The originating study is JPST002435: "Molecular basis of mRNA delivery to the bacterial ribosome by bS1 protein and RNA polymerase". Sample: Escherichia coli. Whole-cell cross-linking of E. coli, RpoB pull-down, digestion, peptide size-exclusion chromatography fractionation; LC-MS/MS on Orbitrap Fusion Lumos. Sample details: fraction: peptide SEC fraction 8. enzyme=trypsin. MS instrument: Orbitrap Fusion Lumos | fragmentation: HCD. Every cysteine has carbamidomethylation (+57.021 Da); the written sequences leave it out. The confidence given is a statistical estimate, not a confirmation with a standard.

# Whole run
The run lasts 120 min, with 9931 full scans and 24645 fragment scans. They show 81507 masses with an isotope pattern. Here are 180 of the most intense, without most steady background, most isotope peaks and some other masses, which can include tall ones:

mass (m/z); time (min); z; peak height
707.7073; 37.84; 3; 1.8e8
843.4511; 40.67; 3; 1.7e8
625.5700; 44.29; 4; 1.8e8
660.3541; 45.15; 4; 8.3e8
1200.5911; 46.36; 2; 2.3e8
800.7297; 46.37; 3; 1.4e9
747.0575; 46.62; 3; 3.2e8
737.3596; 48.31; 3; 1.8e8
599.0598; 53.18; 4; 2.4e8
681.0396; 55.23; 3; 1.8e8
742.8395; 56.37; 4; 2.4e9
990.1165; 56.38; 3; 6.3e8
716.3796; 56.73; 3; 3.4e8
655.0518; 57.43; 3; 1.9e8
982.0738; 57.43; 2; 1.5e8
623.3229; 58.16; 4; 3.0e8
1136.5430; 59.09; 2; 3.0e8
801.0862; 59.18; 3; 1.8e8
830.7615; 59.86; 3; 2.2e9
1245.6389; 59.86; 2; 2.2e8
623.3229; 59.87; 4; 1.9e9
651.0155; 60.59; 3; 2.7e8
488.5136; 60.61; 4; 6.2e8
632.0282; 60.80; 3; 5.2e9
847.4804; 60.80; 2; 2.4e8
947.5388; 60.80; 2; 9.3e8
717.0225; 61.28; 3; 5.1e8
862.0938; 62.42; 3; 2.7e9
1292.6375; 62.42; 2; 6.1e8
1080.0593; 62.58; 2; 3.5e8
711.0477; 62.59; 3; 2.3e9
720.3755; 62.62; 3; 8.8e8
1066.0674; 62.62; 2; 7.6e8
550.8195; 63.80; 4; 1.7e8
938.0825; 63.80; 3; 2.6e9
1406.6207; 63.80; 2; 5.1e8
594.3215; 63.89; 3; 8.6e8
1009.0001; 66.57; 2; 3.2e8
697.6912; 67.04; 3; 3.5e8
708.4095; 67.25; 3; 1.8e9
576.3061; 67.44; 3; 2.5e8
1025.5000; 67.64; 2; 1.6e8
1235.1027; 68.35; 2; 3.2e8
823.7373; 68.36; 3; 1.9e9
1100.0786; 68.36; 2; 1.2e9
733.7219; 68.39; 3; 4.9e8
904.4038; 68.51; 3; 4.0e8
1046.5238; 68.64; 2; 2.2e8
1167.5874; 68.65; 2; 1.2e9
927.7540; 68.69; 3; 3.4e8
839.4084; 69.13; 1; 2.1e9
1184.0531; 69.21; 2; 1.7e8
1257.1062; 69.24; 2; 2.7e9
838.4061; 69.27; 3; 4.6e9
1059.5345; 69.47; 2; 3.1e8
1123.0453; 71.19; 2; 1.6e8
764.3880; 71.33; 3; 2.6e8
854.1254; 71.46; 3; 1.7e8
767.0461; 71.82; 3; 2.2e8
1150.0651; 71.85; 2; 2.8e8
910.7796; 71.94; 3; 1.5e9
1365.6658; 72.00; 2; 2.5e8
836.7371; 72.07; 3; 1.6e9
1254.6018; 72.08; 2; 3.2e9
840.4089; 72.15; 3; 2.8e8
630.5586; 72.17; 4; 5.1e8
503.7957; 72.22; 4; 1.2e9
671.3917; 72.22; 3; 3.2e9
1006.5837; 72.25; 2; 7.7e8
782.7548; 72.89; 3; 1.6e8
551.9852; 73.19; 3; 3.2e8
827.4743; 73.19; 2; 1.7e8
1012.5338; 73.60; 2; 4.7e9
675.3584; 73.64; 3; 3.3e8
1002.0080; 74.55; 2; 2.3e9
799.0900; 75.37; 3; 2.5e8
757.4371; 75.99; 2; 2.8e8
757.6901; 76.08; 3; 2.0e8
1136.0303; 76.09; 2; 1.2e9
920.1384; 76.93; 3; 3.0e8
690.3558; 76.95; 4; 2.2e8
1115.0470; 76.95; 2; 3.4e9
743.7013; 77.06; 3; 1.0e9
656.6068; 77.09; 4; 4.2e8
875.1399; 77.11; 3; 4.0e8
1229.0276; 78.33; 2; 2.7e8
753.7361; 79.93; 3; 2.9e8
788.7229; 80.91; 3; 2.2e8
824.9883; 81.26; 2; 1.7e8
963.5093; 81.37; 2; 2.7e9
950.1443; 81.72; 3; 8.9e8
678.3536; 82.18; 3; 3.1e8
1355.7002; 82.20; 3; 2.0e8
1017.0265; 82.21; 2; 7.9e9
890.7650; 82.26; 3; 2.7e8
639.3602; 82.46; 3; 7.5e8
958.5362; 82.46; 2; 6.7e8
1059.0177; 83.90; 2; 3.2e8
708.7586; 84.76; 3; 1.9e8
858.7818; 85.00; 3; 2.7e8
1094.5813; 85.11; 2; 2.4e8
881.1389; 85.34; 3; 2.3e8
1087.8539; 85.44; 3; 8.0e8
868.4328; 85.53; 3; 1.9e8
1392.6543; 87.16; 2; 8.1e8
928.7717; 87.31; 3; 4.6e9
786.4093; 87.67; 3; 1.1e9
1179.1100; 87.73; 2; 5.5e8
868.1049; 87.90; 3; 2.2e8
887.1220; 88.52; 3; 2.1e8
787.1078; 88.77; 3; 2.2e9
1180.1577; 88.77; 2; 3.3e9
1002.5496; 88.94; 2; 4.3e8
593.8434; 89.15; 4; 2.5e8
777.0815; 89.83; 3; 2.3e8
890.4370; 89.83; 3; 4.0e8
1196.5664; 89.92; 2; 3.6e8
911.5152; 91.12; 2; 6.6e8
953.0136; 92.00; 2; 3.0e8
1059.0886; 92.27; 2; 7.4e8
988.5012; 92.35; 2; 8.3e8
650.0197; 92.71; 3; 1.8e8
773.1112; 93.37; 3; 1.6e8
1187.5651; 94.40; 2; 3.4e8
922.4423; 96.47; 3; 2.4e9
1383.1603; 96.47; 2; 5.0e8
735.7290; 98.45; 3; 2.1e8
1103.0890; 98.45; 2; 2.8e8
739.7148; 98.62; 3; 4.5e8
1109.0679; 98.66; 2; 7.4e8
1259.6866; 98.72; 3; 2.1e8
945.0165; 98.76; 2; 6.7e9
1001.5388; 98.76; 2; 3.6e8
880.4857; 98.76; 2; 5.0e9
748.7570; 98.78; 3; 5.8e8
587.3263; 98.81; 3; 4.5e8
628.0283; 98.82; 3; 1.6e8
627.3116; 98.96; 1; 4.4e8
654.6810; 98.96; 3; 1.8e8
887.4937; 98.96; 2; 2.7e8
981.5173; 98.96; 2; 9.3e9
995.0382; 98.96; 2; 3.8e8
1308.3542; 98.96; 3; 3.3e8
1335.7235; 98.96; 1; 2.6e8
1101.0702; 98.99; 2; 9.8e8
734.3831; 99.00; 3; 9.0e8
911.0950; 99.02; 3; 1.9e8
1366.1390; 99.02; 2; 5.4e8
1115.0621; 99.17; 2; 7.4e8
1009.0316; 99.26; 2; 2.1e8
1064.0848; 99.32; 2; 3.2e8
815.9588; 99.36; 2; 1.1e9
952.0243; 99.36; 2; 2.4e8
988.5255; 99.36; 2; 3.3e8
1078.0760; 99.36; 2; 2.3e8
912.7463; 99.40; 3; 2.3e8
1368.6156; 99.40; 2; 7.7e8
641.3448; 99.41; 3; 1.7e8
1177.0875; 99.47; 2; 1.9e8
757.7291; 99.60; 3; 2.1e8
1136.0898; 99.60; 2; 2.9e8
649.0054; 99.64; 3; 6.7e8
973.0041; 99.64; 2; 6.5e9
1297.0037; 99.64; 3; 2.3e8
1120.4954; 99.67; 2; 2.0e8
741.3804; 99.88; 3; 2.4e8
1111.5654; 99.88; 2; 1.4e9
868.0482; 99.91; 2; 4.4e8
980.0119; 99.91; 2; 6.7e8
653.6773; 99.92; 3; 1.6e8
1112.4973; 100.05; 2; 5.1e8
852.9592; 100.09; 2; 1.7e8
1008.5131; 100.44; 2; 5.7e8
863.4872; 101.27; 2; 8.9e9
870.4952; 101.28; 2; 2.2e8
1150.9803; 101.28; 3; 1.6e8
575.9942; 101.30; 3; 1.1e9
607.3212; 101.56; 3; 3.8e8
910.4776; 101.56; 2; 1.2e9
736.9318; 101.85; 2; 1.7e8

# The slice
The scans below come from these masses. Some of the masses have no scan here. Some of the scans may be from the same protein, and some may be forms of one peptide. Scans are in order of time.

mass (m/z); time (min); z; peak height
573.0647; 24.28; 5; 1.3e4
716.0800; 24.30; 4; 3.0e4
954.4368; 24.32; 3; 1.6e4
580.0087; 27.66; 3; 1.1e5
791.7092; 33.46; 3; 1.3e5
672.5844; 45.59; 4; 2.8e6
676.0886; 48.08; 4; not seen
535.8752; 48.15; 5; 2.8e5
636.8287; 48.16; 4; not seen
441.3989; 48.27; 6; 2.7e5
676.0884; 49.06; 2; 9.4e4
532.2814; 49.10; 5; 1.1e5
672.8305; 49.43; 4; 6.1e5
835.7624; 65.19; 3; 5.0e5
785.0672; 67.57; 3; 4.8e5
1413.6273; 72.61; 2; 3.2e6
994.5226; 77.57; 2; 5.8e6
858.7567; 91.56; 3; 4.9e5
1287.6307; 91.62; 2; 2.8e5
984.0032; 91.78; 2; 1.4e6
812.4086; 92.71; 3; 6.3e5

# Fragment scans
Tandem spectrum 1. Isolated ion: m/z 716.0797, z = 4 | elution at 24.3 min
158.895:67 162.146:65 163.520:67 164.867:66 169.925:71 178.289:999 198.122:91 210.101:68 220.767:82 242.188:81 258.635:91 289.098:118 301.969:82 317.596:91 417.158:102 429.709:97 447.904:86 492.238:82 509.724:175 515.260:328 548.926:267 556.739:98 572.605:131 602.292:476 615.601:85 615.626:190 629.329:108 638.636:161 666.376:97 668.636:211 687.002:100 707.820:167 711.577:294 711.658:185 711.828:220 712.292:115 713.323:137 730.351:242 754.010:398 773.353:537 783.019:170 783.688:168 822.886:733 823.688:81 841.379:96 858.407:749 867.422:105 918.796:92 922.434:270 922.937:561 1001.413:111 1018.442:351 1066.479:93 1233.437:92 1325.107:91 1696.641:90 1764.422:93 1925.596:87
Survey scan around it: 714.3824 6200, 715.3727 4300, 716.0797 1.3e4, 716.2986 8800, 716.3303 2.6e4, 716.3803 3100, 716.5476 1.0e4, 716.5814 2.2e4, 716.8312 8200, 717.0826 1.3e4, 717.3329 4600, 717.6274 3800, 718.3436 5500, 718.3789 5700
Identified fragments:
mz,ion
858.407,y7
822.886,b15^2+
922.937,b17^2+ isotope
773.353,b14^2+
602.292,y5
754.010,b20^3+
1018.442,y8
515.260,y4
711.577,precursor-H2O^4+
922.434,b17^2+
548.926,b15^3+
730.351,y6
711.828,precursor-NH3^4+
668.636,b18^3+
509.724,y8^2+
783.019,b21^3+
713.323,y6-NH3
572.605,b16^3+
289.098,int(QC)
1001.413,y8-NH3
417.158,int(QCQ)
429.709,y7^2+
841.379,y7-NH3
1066.479,b19^2+
Likeliest peptide: LVAHFAEHHGDAMEVAQCQQSPNER, probability 90%

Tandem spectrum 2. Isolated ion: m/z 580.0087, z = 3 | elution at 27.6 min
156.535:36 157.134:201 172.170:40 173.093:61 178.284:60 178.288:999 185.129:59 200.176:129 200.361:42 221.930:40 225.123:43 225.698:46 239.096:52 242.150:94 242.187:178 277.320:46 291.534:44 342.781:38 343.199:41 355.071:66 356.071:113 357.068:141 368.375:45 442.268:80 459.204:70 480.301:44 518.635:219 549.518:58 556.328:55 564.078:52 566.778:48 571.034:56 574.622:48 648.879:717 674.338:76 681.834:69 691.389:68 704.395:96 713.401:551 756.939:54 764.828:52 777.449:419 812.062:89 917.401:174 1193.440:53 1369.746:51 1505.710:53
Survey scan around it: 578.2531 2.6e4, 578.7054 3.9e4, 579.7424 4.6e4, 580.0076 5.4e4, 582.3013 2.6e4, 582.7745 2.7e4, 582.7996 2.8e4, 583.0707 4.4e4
Identified fragments: no assignments
Likeliest peptide: no confident match

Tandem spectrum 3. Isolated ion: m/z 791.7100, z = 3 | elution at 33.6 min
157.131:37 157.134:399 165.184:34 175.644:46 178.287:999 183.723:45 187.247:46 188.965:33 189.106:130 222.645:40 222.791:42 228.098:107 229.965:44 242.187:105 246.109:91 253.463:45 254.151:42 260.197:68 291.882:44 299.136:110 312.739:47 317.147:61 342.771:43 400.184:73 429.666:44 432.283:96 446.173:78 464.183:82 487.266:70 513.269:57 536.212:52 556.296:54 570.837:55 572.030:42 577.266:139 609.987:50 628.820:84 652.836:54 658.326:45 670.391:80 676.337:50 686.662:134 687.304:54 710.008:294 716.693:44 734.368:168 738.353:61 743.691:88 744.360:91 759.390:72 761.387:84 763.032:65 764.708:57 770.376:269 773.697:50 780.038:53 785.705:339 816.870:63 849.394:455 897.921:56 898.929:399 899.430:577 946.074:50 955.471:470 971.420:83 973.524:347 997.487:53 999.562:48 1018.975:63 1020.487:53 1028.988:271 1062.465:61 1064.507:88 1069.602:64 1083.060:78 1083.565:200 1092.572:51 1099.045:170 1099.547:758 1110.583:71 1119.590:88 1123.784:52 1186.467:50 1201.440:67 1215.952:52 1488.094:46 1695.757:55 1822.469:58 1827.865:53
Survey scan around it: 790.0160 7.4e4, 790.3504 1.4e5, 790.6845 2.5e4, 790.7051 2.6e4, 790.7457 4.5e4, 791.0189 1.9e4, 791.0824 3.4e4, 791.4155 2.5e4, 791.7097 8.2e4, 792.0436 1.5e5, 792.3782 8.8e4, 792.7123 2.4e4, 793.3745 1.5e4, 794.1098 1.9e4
Identified fragments:
mz,ion
899.430,y16^2+ isotope
955.471,y17^2+
849.394,y15^2+
898.929,y16^2+
973.524,y9
785.705,precursor-H2O^3+
710.008,y19^3+
1028.988,y18^2+
770.376,precursor-CH4SO^3+
734.368,y13^2+
577.266,b6
299.136,b4-H2O
228.098,b3-H2O
242.187,y2-H2O
432.283,y4
246.109,b3
1064.507,y19^2+
743.691,y20^3+
971.420,b18^2+
464.183,b5
446.173,b5-H2O
400.184,b5-CH4SO
1110.583,y10
487.266,y9^2+
260.197,y2
317.147,b4
513.269,b6-CH4SO
652.836,y12^2+
1092.572,y10-H2O
676.337,b7
658.326,b7-H2O
Likeliest peptide: SGTAM[Oxidation]LVDDYGHHPTEVDATIK, probability 99%

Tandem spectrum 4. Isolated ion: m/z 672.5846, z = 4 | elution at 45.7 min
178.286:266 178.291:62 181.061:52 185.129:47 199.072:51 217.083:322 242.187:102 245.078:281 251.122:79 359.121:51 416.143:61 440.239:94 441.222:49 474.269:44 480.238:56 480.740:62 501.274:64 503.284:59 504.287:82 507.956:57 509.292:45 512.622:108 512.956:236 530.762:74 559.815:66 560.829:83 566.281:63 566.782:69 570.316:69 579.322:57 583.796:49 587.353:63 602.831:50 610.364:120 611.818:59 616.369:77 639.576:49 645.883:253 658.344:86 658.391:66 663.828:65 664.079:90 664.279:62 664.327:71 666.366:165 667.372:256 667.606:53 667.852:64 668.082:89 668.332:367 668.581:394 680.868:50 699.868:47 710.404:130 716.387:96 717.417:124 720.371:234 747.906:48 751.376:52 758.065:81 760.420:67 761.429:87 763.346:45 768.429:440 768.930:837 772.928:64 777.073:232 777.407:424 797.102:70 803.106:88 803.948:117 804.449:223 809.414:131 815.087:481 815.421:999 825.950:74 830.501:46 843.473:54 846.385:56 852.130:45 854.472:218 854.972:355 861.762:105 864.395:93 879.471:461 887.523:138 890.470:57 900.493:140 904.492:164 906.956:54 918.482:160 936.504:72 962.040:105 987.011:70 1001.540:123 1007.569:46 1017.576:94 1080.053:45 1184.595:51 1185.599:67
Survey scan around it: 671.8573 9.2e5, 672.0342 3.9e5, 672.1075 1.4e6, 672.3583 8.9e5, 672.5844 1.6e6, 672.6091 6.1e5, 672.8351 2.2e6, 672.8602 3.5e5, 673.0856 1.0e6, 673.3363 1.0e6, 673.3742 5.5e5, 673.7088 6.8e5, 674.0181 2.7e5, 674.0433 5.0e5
Identified fragments:
mz,ion
815.421,y21^3+ isotope
815.087,y21^3+
879.471,y7
777.407,y20^3+ isotope
668.581,precursor-NH3^4+ isotope
668.332,precursor-NH3^4+
217.083,a2
245.078,b2
645.883,y11^2+
720.371,y18^3+
777.073,y20^3+
918.482,y16^2+
710.404,y12^2+
610.364,y10^2+
440.239,y7^2+
668.082,precursor-H2O^4+
658.344,y17^3+
560.829,y9^2+
504.287,y8^2+
758.065,y19^3+
987.011,y17^2+
416.143,b4
359.121,b3
441.222,y3
1007.569,y8
1080.053,y18^2+
Likeliest peptide: DENGIWHGEETEAVLKPEIVHER, probability 50%; alternatively DENGIWHGEETEAVLKPELVHER, probability 50%
Looks chimeric with: KGYINSLGALTGGQALQQAK/3 at m/z 673.38, with y4 474.269, y5 587.353, y6 658.391, y8 843.473, y9 900.493, b9 904.492, y10 1001.540, b10 1017.576

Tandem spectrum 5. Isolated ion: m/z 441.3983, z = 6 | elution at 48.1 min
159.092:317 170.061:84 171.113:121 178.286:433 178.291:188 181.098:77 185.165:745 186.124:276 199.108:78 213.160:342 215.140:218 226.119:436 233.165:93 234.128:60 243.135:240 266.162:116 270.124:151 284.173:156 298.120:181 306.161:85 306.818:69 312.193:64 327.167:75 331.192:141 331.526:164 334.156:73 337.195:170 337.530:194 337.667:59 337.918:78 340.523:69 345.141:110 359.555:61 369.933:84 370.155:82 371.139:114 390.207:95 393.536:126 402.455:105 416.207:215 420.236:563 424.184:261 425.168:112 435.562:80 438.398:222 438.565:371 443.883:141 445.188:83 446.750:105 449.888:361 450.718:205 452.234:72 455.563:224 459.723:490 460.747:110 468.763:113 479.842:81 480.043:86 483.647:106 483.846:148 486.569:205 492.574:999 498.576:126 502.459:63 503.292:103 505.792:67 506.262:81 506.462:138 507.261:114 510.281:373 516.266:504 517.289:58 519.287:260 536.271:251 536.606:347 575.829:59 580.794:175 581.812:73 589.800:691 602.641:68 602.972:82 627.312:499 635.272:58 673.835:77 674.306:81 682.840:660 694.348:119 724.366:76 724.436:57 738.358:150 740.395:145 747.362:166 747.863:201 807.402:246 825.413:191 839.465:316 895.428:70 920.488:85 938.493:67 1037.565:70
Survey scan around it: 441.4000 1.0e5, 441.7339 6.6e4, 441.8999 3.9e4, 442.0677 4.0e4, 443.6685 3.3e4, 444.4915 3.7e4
Identified fragments:
mz,ion
185.165,a2
589.800,y9^2+
682.840,y10^2+
420.236,b8^2+
516.266,y8^2+
627.312,int(PTLEW)
459.723,y7^2+
226.119,int(PQ)
510.281,b10-H2O^2+
438.565,precursor-NH3^6+
536.606,y12^3+ isotope
213.160,b2
159.092,W immonium
839.465,b8
186.124,int(GK)
519.287,b10^2+
536.271,y12^3+
243.135,int(LE)
455.563,y10^3+
438.398,precursor-H2O^6+
215.140,int(TL)
416.207,y6^2+
450.718,y7-H2O^2+
747.863,y11^2+ isotope
580.794,y9-H2O^2+
747.362,y11^2+
284.173,y2
738.358,y11-H2O^2+
393.536,y9^3+
498.576,y11^3+
171.113,int(LG)
694.348,y5
266.162,y2-H2O
507.261,y8-H2O^2+
468.763,b9^2+
345.141,int(QTD)
306.161,int(WF-CO)
199.108,int(PT)
181.098,int(PT-H2O)
673.835,y10-H2O^2+
327.167,int(PQT)
334.156,int(WF)
1037.565,b10
306.818,y7^3+
312.193,int(PTL)
575.829,b11^2+
517.289,y4-NH3
724.436,b7
Likeliest peptide: VLGKPQTDPTLEWFLSHCHIHK, probability 99%

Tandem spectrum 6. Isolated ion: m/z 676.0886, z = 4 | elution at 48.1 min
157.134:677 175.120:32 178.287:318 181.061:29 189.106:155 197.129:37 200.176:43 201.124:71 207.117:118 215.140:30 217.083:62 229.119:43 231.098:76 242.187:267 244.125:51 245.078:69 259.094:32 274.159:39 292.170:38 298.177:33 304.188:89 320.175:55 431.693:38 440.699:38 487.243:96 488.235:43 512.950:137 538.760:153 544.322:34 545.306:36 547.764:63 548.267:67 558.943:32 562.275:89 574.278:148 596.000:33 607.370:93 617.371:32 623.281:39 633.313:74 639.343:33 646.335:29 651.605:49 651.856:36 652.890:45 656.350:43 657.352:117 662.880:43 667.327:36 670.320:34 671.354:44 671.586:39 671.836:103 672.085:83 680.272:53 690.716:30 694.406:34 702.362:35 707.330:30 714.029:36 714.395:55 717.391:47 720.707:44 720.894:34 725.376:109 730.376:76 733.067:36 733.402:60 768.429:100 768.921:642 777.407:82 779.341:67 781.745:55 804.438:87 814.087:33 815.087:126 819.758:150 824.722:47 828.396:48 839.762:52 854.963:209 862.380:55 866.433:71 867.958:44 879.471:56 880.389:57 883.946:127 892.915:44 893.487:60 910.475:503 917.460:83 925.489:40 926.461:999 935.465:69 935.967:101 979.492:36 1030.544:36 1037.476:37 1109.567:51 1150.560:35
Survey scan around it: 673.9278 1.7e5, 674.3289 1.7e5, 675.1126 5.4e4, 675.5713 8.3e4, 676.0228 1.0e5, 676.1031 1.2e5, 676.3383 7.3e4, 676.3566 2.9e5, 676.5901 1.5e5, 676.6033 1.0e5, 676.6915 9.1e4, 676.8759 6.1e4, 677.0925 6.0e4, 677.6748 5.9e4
Identified fragments: no assignments
Likeliest peptide: no reliable match

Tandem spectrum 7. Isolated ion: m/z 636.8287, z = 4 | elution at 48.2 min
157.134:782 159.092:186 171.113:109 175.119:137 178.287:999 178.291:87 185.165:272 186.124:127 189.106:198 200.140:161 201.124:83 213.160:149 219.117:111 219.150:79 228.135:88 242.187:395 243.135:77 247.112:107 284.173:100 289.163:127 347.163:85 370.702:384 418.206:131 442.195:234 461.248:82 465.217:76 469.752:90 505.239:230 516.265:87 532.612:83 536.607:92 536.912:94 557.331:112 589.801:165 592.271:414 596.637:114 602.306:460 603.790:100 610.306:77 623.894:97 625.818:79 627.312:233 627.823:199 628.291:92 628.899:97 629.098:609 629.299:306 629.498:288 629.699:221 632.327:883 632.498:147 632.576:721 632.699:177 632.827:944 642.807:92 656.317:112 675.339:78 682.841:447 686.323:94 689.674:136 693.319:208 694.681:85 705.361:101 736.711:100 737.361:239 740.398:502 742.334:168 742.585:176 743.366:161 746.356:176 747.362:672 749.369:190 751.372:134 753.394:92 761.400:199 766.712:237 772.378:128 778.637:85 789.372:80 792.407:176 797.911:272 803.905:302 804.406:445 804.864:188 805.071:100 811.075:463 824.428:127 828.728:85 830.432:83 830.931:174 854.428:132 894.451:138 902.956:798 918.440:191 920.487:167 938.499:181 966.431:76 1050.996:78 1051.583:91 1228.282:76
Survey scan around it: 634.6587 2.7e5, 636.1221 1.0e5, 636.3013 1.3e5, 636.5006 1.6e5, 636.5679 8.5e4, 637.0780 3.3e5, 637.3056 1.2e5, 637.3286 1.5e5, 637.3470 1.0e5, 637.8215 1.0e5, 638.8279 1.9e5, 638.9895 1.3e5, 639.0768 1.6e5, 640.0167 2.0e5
Against scan 5, this peptide measures about 99.06 Da lighter. Shared peaks include that scan's y2, y8^2+, y9^2+, y10^2+ and y11^2+. Moved by the same mass, divided by the ion's charge: that scan's b8 to 740.398 (b7 here), b8^2+ to 370.702 (b7^2+ here), b10 to 938.499 (b9 here), b10^2+ to 469.752 (b9^2+ here).
Identified fragments:
mz,ion
632.827,precursor-NH3^4+ isotope
632.327,precursor-H2O^4+
902.956,y14^2+
632.576,precursor-NH3^4+
747.362,y11^2+
740.398,b7
811.075,y20^3+
602.306,y14^3+
682.841,y10^2+
804.406,y12^2+ isotope
370.702,b7^2+
803.905,y12^2+
442.195,int(PQTD)
627.312,int(PTLEW)
918.440,y7
749.369,y18^3+
159.092,W immonium
938.499,b9
920.487,b9-H2O
589.801,y9^2+
854.428,y13^2+
171.113,b2
284.173,y2
1051.583,b10
469.752,b9^2+
516.265,y8^2+
675.339,b12-NH3^2+
Likeliest peptide: LGKPQTDPTLEWFLSHCHIHK, probability 99%

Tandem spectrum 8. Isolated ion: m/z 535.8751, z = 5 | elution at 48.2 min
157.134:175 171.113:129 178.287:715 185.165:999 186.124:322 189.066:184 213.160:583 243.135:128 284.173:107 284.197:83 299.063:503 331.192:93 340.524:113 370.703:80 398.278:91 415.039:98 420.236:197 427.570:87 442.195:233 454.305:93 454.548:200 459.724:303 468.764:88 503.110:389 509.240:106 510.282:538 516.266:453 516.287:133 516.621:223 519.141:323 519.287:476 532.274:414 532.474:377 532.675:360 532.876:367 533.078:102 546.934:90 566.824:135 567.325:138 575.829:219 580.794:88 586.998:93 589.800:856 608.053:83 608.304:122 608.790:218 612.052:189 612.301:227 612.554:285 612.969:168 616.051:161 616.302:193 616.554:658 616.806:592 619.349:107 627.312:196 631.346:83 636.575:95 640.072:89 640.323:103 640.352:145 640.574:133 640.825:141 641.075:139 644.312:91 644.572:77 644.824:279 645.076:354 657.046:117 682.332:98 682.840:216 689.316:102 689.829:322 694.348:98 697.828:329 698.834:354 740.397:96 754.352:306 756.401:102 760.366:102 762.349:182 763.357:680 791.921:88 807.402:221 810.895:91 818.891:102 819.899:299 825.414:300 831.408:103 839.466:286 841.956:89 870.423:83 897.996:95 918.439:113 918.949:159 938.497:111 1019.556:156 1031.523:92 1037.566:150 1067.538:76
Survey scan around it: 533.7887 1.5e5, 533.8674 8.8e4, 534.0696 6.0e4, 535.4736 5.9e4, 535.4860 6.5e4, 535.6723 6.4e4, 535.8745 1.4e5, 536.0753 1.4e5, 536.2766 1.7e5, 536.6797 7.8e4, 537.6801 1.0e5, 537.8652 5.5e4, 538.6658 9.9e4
Compared with scan 5, this peptide measures about 31.99 Da heavier. The peaks in common include scan 5's b10, b10^2+, b11^2+, y2, y5, y7^2+, y8^2+ and y9^2+. Moved by the same mass, divided by the ion's charge: scan 5's y10^2+ to 698.834, y11^2+ to 763.357, y11^3+ to 509.240, y12^3+ to 546.934.
Identified fragments:
mz,ion
185.165,a2
589.800,y9^2+
763.357,y11^2+
213.160,b2
510.282,b10-H2O^2+
519.287,b10^2+
516.266,y8^2+
532.274,precursor-H2O^5+
532.474,precursor-NH3^5+
532.876,precursor-NH3^5+ 2nd isotope
532.675,precursor-NH3^5+ isotope
698.834,y10^2+
186.124,int(GK)
689.829,y10-H2O^2+
754.352,y11-H2O^2+
459.724,y7^2+
819.899,y12^2+
839.466,b8
442.195,int(PQTD)
575.829,b11^2+
420.236,b8^2+
612.969,y14^3+
918.949,y14^2+
1019.556,b10-H2O
1037.566,b10
640.352,b12^2+
567.325,b11-H2O^2+ isotope
566.824,b11-H2O^2+
171.113,int(LG)
243.135,int(LE)
918.439,y7
284.173,y2
509.240,y11^3+
831.408,y6
533.078,precursor-NH3^5+ 3rd isotope
760.366,b19^3+
694.348,y5
1031.523,y8
398.278,b4
810.895,y12-H2O^2+
546.934,y12^3+
468.764,b9^2+
580.794,y9-H2O^2+
870.423,y13^2+
631.346,b12-H2O^2+
Likeliest peptide: VLGKPQTDPTLEW[Dioxidation]FLSHCHIHK, probability 90%

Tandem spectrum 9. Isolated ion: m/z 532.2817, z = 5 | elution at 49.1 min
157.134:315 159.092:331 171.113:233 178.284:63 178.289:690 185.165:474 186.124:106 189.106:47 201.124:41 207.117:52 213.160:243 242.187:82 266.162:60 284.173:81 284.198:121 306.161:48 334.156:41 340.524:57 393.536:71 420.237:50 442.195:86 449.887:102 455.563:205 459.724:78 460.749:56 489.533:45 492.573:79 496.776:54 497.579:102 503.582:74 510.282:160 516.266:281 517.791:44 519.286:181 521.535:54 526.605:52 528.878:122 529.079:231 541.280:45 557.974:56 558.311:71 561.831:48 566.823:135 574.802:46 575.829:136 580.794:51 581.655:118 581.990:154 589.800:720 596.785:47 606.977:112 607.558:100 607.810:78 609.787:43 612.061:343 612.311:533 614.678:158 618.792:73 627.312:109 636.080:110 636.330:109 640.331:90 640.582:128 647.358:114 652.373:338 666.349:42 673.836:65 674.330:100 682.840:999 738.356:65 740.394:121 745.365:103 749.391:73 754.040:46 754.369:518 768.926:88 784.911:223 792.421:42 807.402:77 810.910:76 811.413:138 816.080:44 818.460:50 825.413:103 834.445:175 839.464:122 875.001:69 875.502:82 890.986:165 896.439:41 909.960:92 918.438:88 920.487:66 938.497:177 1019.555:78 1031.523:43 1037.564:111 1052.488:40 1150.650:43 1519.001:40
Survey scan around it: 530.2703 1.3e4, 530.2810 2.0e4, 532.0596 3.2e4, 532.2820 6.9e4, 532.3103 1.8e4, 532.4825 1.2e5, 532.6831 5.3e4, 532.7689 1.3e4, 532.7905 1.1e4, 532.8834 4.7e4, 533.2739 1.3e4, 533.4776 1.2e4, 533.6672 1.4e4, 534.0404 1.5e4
Identified fragments:
mz,ion
682.840,y10^2+
589.800,y9^2+
754.369,y11^2+
185.165,a2
159.092,W immonium
516.266,y8^2+
213.160,b2
171.113,int(LG)
529.079,precursor-NH3^5+ isotope
455.563,y10^3+
519.286,b10^2+
510.282,b10-H2O^2+
811.413,y12^2+ isotope
575.829,b11^2+
566.823,b11-H2O^2+
528.878,precursor-NH3^5+
839.464,b8
740.394,b13^2+
647.358,b12^2+
606.977,y14^3+
1037.564,b10
186.124,int(GK)
745.365,y11-H2O^2+
674.330,y10-NH3^2+
909.960,y14^2+
918.438,y7
442.195,int(PQTD)
242.187,a3
284.173,y2
1019.555,b10-H2O
459.724,y7^2+
810.910,y12^2+
393.536,y9^3+
673.836,y10-H2O^2+
266.162,y2-H2O
580.794,y9-H2O^2+
420.237,b8^2+
306.161,int(WF-CO)
754.040,y18^3+
1150.650,b11
1031.523,y8
201.124,int(LS)
334.156,int(WF)
Likeliest peptide: VLGKPQTDPTLE[Methyl]WFLSHCHIHK, probability 40%; alternatively none of these, probability 60%

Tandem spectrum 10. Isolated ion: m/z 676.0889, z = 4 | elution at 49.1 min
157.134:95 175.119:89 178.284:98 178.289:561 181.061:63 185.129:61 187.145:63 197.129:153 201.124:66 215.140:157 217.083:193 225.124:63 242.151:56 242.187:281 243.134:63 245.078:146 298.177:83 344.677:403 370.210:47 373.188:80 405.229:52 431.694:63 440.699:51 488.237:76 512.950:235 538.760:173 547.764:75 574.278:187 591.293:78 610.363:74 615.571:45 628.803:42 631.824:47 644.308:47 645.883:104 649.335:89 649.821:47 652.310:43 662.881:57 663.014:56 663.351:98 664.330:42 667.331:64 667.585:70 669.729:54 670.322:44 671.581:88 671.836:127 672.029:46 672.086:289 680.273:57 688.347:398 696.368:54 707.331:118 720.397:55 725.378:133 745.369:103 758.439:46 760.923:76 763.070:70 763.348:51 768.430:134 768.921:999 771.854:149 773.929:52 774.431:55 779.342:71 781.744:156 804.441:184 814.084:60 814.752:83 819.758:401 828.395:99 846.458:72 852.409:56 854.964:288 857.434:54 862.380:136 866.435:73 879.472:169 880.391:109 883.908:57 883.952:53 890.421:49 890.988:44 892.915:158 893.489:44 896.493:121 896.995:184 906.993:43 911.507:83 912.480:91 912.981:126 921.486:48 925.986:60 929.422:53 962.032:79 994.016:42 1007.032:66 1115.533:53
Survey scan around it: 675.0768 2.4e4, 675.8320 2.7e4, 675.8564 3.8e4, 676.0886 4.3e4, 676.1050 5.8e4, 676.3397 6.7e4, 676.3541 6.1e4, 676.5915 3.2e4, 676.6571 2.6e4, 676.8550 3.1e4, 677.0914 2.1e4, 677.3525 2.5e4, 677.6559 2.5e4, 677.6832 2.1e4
Identified fragments:
mz,ion
819.758,y21^3+
672.086,precursor-NH3^4+ isotope
217.083,a2
879.472,y7
781.744,y20^3+
245.078,b2
671.836,precursor-NH3^4+
645.883,y11^2+
663.351,y17^3+ isotope
175.119,y1
671.581,precursor-H2O^4+
760.923,y13^2+
610.363,y10^2+
663.014,y17^3+
994.016,y17^2+
Likeliest peptide: DENGIWHGE[Methyl]ETEAVLKPEIVHER, probability 15%; alternatively DENGIWHGEE[Methyl]TEAVLKPEIVHER, probability 15%; alternatively none of these, probability 70%

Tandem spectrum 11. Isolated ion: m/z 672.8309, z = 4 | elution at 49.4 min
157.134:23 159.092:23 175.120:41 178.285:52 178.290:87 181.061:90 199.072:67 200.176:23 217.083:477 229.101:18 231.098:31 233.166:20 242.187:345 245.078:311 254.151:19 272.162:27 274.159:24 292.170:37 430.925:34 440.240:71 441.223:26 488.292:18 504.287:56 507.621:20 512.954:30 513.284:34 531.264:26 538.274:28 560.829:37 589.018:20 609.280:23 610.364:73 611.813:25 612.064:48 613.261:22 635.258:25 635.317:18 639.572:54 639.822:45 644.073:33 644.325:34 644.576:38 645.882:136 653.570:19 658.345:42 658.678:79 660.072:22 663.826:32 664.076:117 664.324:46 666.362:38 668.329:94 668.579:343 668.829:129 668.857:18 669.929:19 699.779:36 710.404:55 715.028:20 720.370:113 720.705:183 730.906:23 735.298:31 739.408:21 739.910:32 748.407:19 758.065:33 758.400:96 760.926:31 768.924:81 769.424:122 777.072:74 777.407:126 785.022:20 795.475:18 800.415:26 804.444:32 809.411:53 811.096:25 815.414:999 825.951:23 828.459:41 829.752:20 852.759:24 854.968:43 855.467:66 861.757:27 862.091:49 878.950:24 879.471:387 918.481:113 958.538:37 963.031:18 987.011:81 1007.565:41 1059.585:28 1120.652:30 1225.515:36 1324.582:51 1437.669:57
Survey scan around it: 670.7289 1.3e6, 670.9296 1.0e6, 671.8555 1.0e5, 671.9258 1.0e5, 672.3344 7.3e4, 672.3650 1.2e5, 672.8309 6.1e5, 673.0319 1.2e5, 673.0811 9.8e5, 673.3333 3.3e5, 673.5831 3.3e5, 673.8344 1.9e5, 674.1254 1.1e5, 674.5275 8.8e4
Identified fragments:
mz,ion
815.414,y21^3+
217.083,a2
879.471,y7
242.187,int(LK)
668.579,precursor-NH3^4+
245.078,b2
720.705,y18^3+ isotope
645.882,y11^2+
668.829,precursor-NH3^4+ isotope
777.407,y20^3+ isotope
720.370,y18^3+
918.481,y16^2+
668.329,precursor-H2O^4+
987.011,y17^2+
658.678,y17^3+ isotope
777.072,y20^3+
610.364,y10^2+
440.240,y7^2+
504.287,y8^2+
710.404,y12^2+
612.064,y21^4+ isotope
658.345,y17^3+
175.120,y1
1007.565,y8
644.576,y22^4+ 2nd isotope
560.829,y9^2+
699.779,b12^2+
644.325,y22^4+ isotope
430.925,y11^3+
758.065,y19^3+
644.073,y22^4+
735.298,b13^2+
231.098,int(ET)
760.926,y13^2+
1120.652,y9
441.223,y3
635.258,b11^2+
611.813,y21^4+
159.092,W immonium
507.621,y13^3+
Likeliest peptide: DEN[Deamidated]GIWHGEETEAVLKPEIVHER, probability 50%; alternatively DEN[Deamidated]GIWHGEETEAVLKPELVHER, probability 50%

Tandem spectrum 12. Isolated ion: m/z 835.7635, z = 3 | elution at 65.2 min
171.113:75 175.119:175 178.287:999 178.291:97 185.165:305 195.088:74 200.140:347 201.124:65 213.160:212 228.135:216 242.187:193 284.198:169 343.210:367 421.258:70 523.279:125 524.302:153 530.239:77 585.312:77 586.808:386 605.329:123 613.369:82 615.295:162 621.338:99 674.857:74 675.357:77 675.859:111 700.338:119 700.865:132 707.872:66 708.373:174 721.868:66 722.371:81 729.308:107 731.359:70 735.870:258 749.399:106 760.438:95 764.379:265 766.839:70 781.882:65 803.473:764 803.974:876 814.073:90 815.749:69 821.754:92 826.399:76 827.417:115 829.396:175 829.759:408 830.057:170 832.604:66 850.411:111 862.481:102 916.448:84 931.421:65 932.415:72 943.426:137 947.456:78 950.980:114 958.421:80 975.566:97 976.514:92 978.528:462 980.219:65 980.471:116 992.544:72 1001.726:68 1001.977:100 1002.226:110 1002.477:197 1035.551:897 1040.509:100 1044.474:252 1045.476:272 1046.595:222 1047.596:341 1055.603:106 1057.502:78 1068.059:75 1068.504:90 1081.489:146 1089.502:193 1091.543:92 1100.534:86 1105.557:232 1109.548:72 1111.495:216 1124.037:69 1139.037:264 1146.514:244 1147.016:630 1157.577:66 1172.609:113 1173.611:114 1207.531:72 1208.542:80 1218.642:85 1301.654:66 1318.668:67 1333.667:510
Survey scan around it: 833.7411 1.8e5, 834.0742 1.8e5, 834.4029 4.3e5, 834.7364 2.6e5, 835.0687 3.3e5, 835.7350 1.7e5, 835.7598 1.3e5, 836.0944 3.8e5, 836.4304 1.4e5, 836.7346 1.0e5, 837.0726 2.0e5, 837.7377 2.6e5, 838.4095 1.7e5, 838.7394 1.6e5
Identified fragments:
mz,ion
1035.551,y9
1333.667,b12
978.528,y8
829.759,precursor-H2O^3+
586.808,y10^2+
764.379,b14^2+
735.870,b13^2+
1089.502,b10-NH3
242.187,b2
829.396,b15-NH3^2+
175.119,y1
284.198,int(ALV)
1173.611,y10 isotope
1172.609,y10
1124.037,y20-NH3^2+
1157.577,b21-NH3^2+
Likeliest peptide: KINNHNANEAINHGFALVTE[Methyl]ER, probability 15%; alternatively KINNHNANEAINHGFALVTEE[Methyl]R, probability 15%; alternatively none of these, probability 70%

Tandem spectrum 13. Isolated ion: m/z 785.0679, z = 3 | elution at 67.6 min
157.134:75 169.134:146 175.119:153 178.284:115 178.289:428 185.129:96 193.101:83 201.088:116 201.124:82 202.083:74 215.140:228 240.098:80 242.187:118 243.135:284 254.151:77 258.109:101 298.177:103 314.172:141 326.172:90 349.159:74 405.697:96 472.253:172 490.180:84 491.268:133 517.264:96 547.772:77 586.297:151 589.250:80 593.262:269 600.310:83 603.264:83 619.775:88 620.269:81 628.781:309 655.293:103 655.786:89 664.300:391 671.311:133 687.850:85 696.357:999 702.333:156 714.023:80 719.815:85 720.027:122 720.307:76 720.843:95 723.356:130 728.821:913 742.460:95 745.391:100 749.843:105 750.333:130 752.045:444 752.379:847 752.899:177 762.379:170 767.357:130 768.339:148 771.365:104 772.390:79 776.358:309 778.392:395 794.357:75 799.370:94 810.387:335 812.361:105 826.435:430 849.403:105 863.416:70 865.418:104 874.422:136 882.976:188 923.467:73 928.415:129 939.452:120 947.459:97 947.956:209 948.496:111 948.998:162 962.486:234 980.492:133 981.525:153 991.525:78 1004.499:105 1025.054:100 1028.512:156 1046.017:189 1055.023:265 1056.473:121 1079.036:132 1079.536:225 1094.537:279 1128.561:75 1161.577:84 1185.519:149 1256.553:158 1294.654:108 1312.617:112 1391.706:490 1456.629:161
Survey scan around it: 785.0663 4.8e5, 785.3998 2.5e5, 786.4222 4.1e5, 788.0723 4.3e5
Identified fragments:
mz,ion
696.357,y13^2+
752.379,y20^3+ isotope
1391.706,y13
752.045,y20^3+
826.435,y15^2+
810.387,y7
1094.537,y10
962.486,b8
1079.536,y19^2+ isotope
882.976,y16^2+
752.899,y14^2+
472.253,y4
948.998,y17^2+ isotope
1028.512,y18^2+
702.333,b6
175.119,y1
586.297,y5
169.134,a2
980.492,y9
1079.036,y19^2+
750.333,int(PTCMIF)
723.356,y6
948.496,y17^2+
1294.654,y12
849.403,b7
298.177,b3
405.697,y7^2+
687.850,y13-NH3^2+
490.180,int(PTCM)
603.264,int(PTCMI)
589.250,b5
547.772,y10^2+
1128.561,b10-H2O
923.467,y8
Likeliest peptide: VPTCMIFIPSINGISHNPAER, probability 99%

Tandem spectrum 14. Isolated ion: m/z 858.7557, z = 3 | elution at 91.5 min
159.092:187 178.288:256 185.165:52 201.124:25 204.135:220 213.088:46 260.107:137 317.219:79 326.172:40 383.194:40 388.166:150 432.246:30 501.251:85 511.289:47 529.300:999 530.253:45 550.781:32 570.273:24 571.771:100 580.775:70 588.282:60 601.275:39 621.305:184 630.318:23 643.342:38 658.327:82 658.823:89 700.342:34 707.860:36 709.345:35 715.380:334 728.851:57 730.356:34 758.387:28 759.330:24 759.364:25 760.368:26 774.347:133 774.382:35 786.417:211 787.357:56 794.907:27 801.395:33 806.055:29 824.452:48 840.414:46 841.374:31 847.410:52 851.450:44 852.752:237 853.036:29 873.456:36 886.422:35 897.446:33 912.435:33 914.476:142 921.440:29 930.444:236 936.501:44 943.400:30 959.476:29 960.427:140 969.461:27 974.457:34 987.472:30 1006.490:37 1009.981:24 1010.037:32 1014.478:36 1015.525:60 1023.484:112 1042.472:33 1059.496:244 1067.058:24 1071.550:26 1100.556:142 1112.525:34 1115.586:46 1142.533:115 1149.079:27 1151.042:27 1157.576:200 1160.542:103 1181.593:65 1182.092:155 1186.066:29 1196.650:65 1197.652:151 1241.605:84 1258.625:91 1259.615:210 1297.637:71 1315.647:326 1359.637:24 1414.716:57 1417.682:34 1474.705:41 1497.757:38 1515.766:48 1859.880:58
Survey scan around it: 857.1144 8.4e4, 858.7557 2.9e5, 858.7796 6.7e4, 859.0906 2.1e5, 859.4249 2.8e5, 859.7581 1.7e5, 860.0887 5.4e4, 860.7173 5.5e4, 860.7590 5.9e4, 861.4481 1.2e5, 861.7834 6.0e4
Identified fragments:
mz,ion
529.300,y5
715.380,y6
1315.647,y12
1059.496,b9
852.752,precursor-H2O^3+
204.135,y2
786.417,y7
1259.615,b11
1157.576,y10
159.092,W immonium
621.305,y11-NH3^2+
388.166,b3
1100.556,y9
914.476,y8
960.427,b8
260.107,b2
774.347,b7
1142.533,b10-H2O
1160.542,b10
1258.625,y11
658.823,y12^2+ isotope
501.251,b4
1241.605,b11-H2O
658.327,y12^2+
317.219,y3
1297.637,y12-H2O
588.282,b5
1859.880,b17
1414.716,y13
1515.766,y14
511.289,y5-H2O
213.088,int(PD)
1474.705,b14
326.172,int(PDL)
383.194,int(PDLG)
1497.757,y14-H2O
707.860,y13^2+
1417.682,b13
897.446,y8-NH3
1042.472,b9-NH3
550.781,y9^2+
432.246,y4
943.400,b8-NH3
758.387,y14^2+
1149.079,y21-H2O^2+
201.124,int(LS)
570.273,b5-H2O
Likeliest peptide: MQQLSGEWVTVGTGWQAWPDLGK, probability 99%

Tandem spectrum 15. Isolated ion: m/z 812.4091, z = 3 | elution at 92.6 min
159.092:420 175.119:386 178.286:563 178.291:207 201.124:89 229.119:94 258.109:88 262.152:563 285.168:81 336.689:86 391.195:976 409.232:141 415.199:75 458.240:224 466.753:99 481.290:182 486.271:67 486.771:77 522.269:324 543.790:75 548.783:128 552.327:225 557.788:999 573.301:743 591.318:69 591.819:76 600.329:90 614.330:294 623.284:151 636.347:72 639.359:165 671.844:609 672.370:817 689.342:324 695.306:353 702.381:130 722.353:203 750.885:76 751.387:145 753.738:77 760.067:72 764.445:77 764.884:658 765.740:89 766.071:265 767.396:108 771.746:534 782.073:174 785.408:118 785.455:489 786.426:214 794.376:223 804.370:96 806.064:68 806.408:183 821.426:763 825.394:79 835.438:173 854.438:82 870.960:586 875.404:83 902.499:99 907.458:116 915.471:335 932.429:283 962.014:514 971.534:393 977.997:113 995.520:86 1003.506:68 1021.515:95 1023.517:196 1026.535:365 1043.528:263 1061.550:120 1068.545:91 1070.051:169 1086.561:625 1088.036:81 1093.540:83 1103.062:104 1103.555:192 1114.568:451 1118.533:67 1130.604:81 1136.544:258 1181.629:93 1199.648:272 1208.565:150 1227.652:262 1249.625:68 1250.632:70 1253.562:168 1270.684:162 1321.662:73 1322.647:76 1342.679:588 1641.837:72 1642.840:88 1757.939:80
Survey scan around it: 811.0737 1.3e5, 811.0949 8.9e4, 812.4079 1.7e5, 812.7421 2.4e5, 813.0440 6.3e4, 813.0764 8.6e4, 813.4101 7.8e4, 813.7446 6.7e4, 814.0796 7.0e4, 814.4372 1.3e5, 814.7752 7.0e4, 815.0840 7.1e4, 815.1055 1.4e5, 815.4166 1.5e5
Identified fragments:
mz,ion
159.092,W immonium
175.119,y1
689.342,y7
932.429,y10
1253.562,y13
785.408,b7
767.396,b7-H2O
804.370,y8
1181.629,b10
1068.545,b9
875.404,y9
825.394,y16^2+
806.064,precursor-H2O^3+
Likeliest peptide: QAIEETLPWLSSFGADPAGGMTR as its M+1 isotope, probability 90%

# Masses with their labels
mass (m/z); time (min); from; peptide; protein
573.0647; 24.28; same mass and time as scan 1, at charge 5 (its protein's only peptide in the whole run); LVAHFAEHHGDAMEVAQCQQSPNER; rnm (rests on one peptide)
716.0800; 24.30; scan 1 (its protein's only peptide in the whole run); LVAHFAEHHGDAMEVAQCQQSPNER; rnm (rests on one peptide)
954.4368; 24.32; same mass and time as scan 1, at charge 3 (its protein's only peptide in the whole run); LVAHFAEHHGDAMEVAQCQQSPNER; rnm (rests on one peptide)
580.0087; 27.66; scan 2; not assigned; -
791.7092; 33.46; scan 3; SGTAM[Oxidation]LVDDYGHHPTEVDATIK; murC
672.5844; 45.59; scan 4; DENGIWHGEETEAVLKPEIVHER (I or L uncertain); tsaB
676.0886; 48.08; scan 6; not assigned; -
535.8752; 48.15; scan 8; VLGKPQTDPTLEW[Dioxidation]FLSHCHIHK; crp
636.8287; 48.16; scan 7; LGKPQTDPTLEWFLSHCHIHK; crp
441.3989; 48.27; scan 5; VLGKPQTDPTLEWFLSHCHIHK; crp
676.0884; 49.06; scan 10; DENGIWHGE[Methyl]ETEAVLKPEIVHER (only a guess); tsaB, if the peptide is right
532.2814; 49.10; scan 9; VLGKPQTDPTLE[Methyl]WFLSHCHIHK (only a guess); crp, if the peptide is right
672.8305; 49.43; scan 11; DEN[Deamidated]GIWHGEETEAVLKPEIVHER (I or L uncertain); tsaB
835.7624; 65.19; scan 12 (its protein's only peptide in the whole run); KINNHNANEAINHGFALVTE[Methyl]ER (only a guess); mglA, if the peptide is right (rests on one peptide)
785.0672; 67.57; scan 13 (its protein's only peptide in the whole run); VPTCMIFIPSINGISHNPAER; allC (rests on one peptide)
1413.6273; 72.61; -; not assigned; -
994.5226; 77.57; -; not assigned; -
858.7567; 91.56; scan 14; MQQLSGEWVTVGTGWQAWPDLGK; tsaB
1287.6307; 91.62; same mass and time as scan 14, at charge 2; MQQLSGEWVTVGTGWQAWPDLGK; tsaB
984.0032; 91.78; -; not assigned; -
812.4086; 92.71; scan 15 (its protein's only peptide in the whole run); QAIEETLPWLSSFGADPAGGMTR as its M+1 isotope; allC (rests on one peptide)

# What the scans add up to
- Scans 4, 11 and 14: 2 peptides of tRNA threonylcarbamoyladenosine biosynthesis protein TsaB (tsaB, P76256). These scans cover residues 130-175 of its 231 residues. Scan 10 may belong here too.
- Scans 5, 7 and 8: 2 peptides of cAMP-activated global transcriptional regulator CRP (crp, P0ACK0). These scans cover residues 2-23 of its 210 residues. Scan 9 may belong here too.
- Scans 13 and 15: 2 peptides of Allantoate amidohydrolase (allC, P77425). These scans cover residues 7-29 and 367-387 of its 411 residues.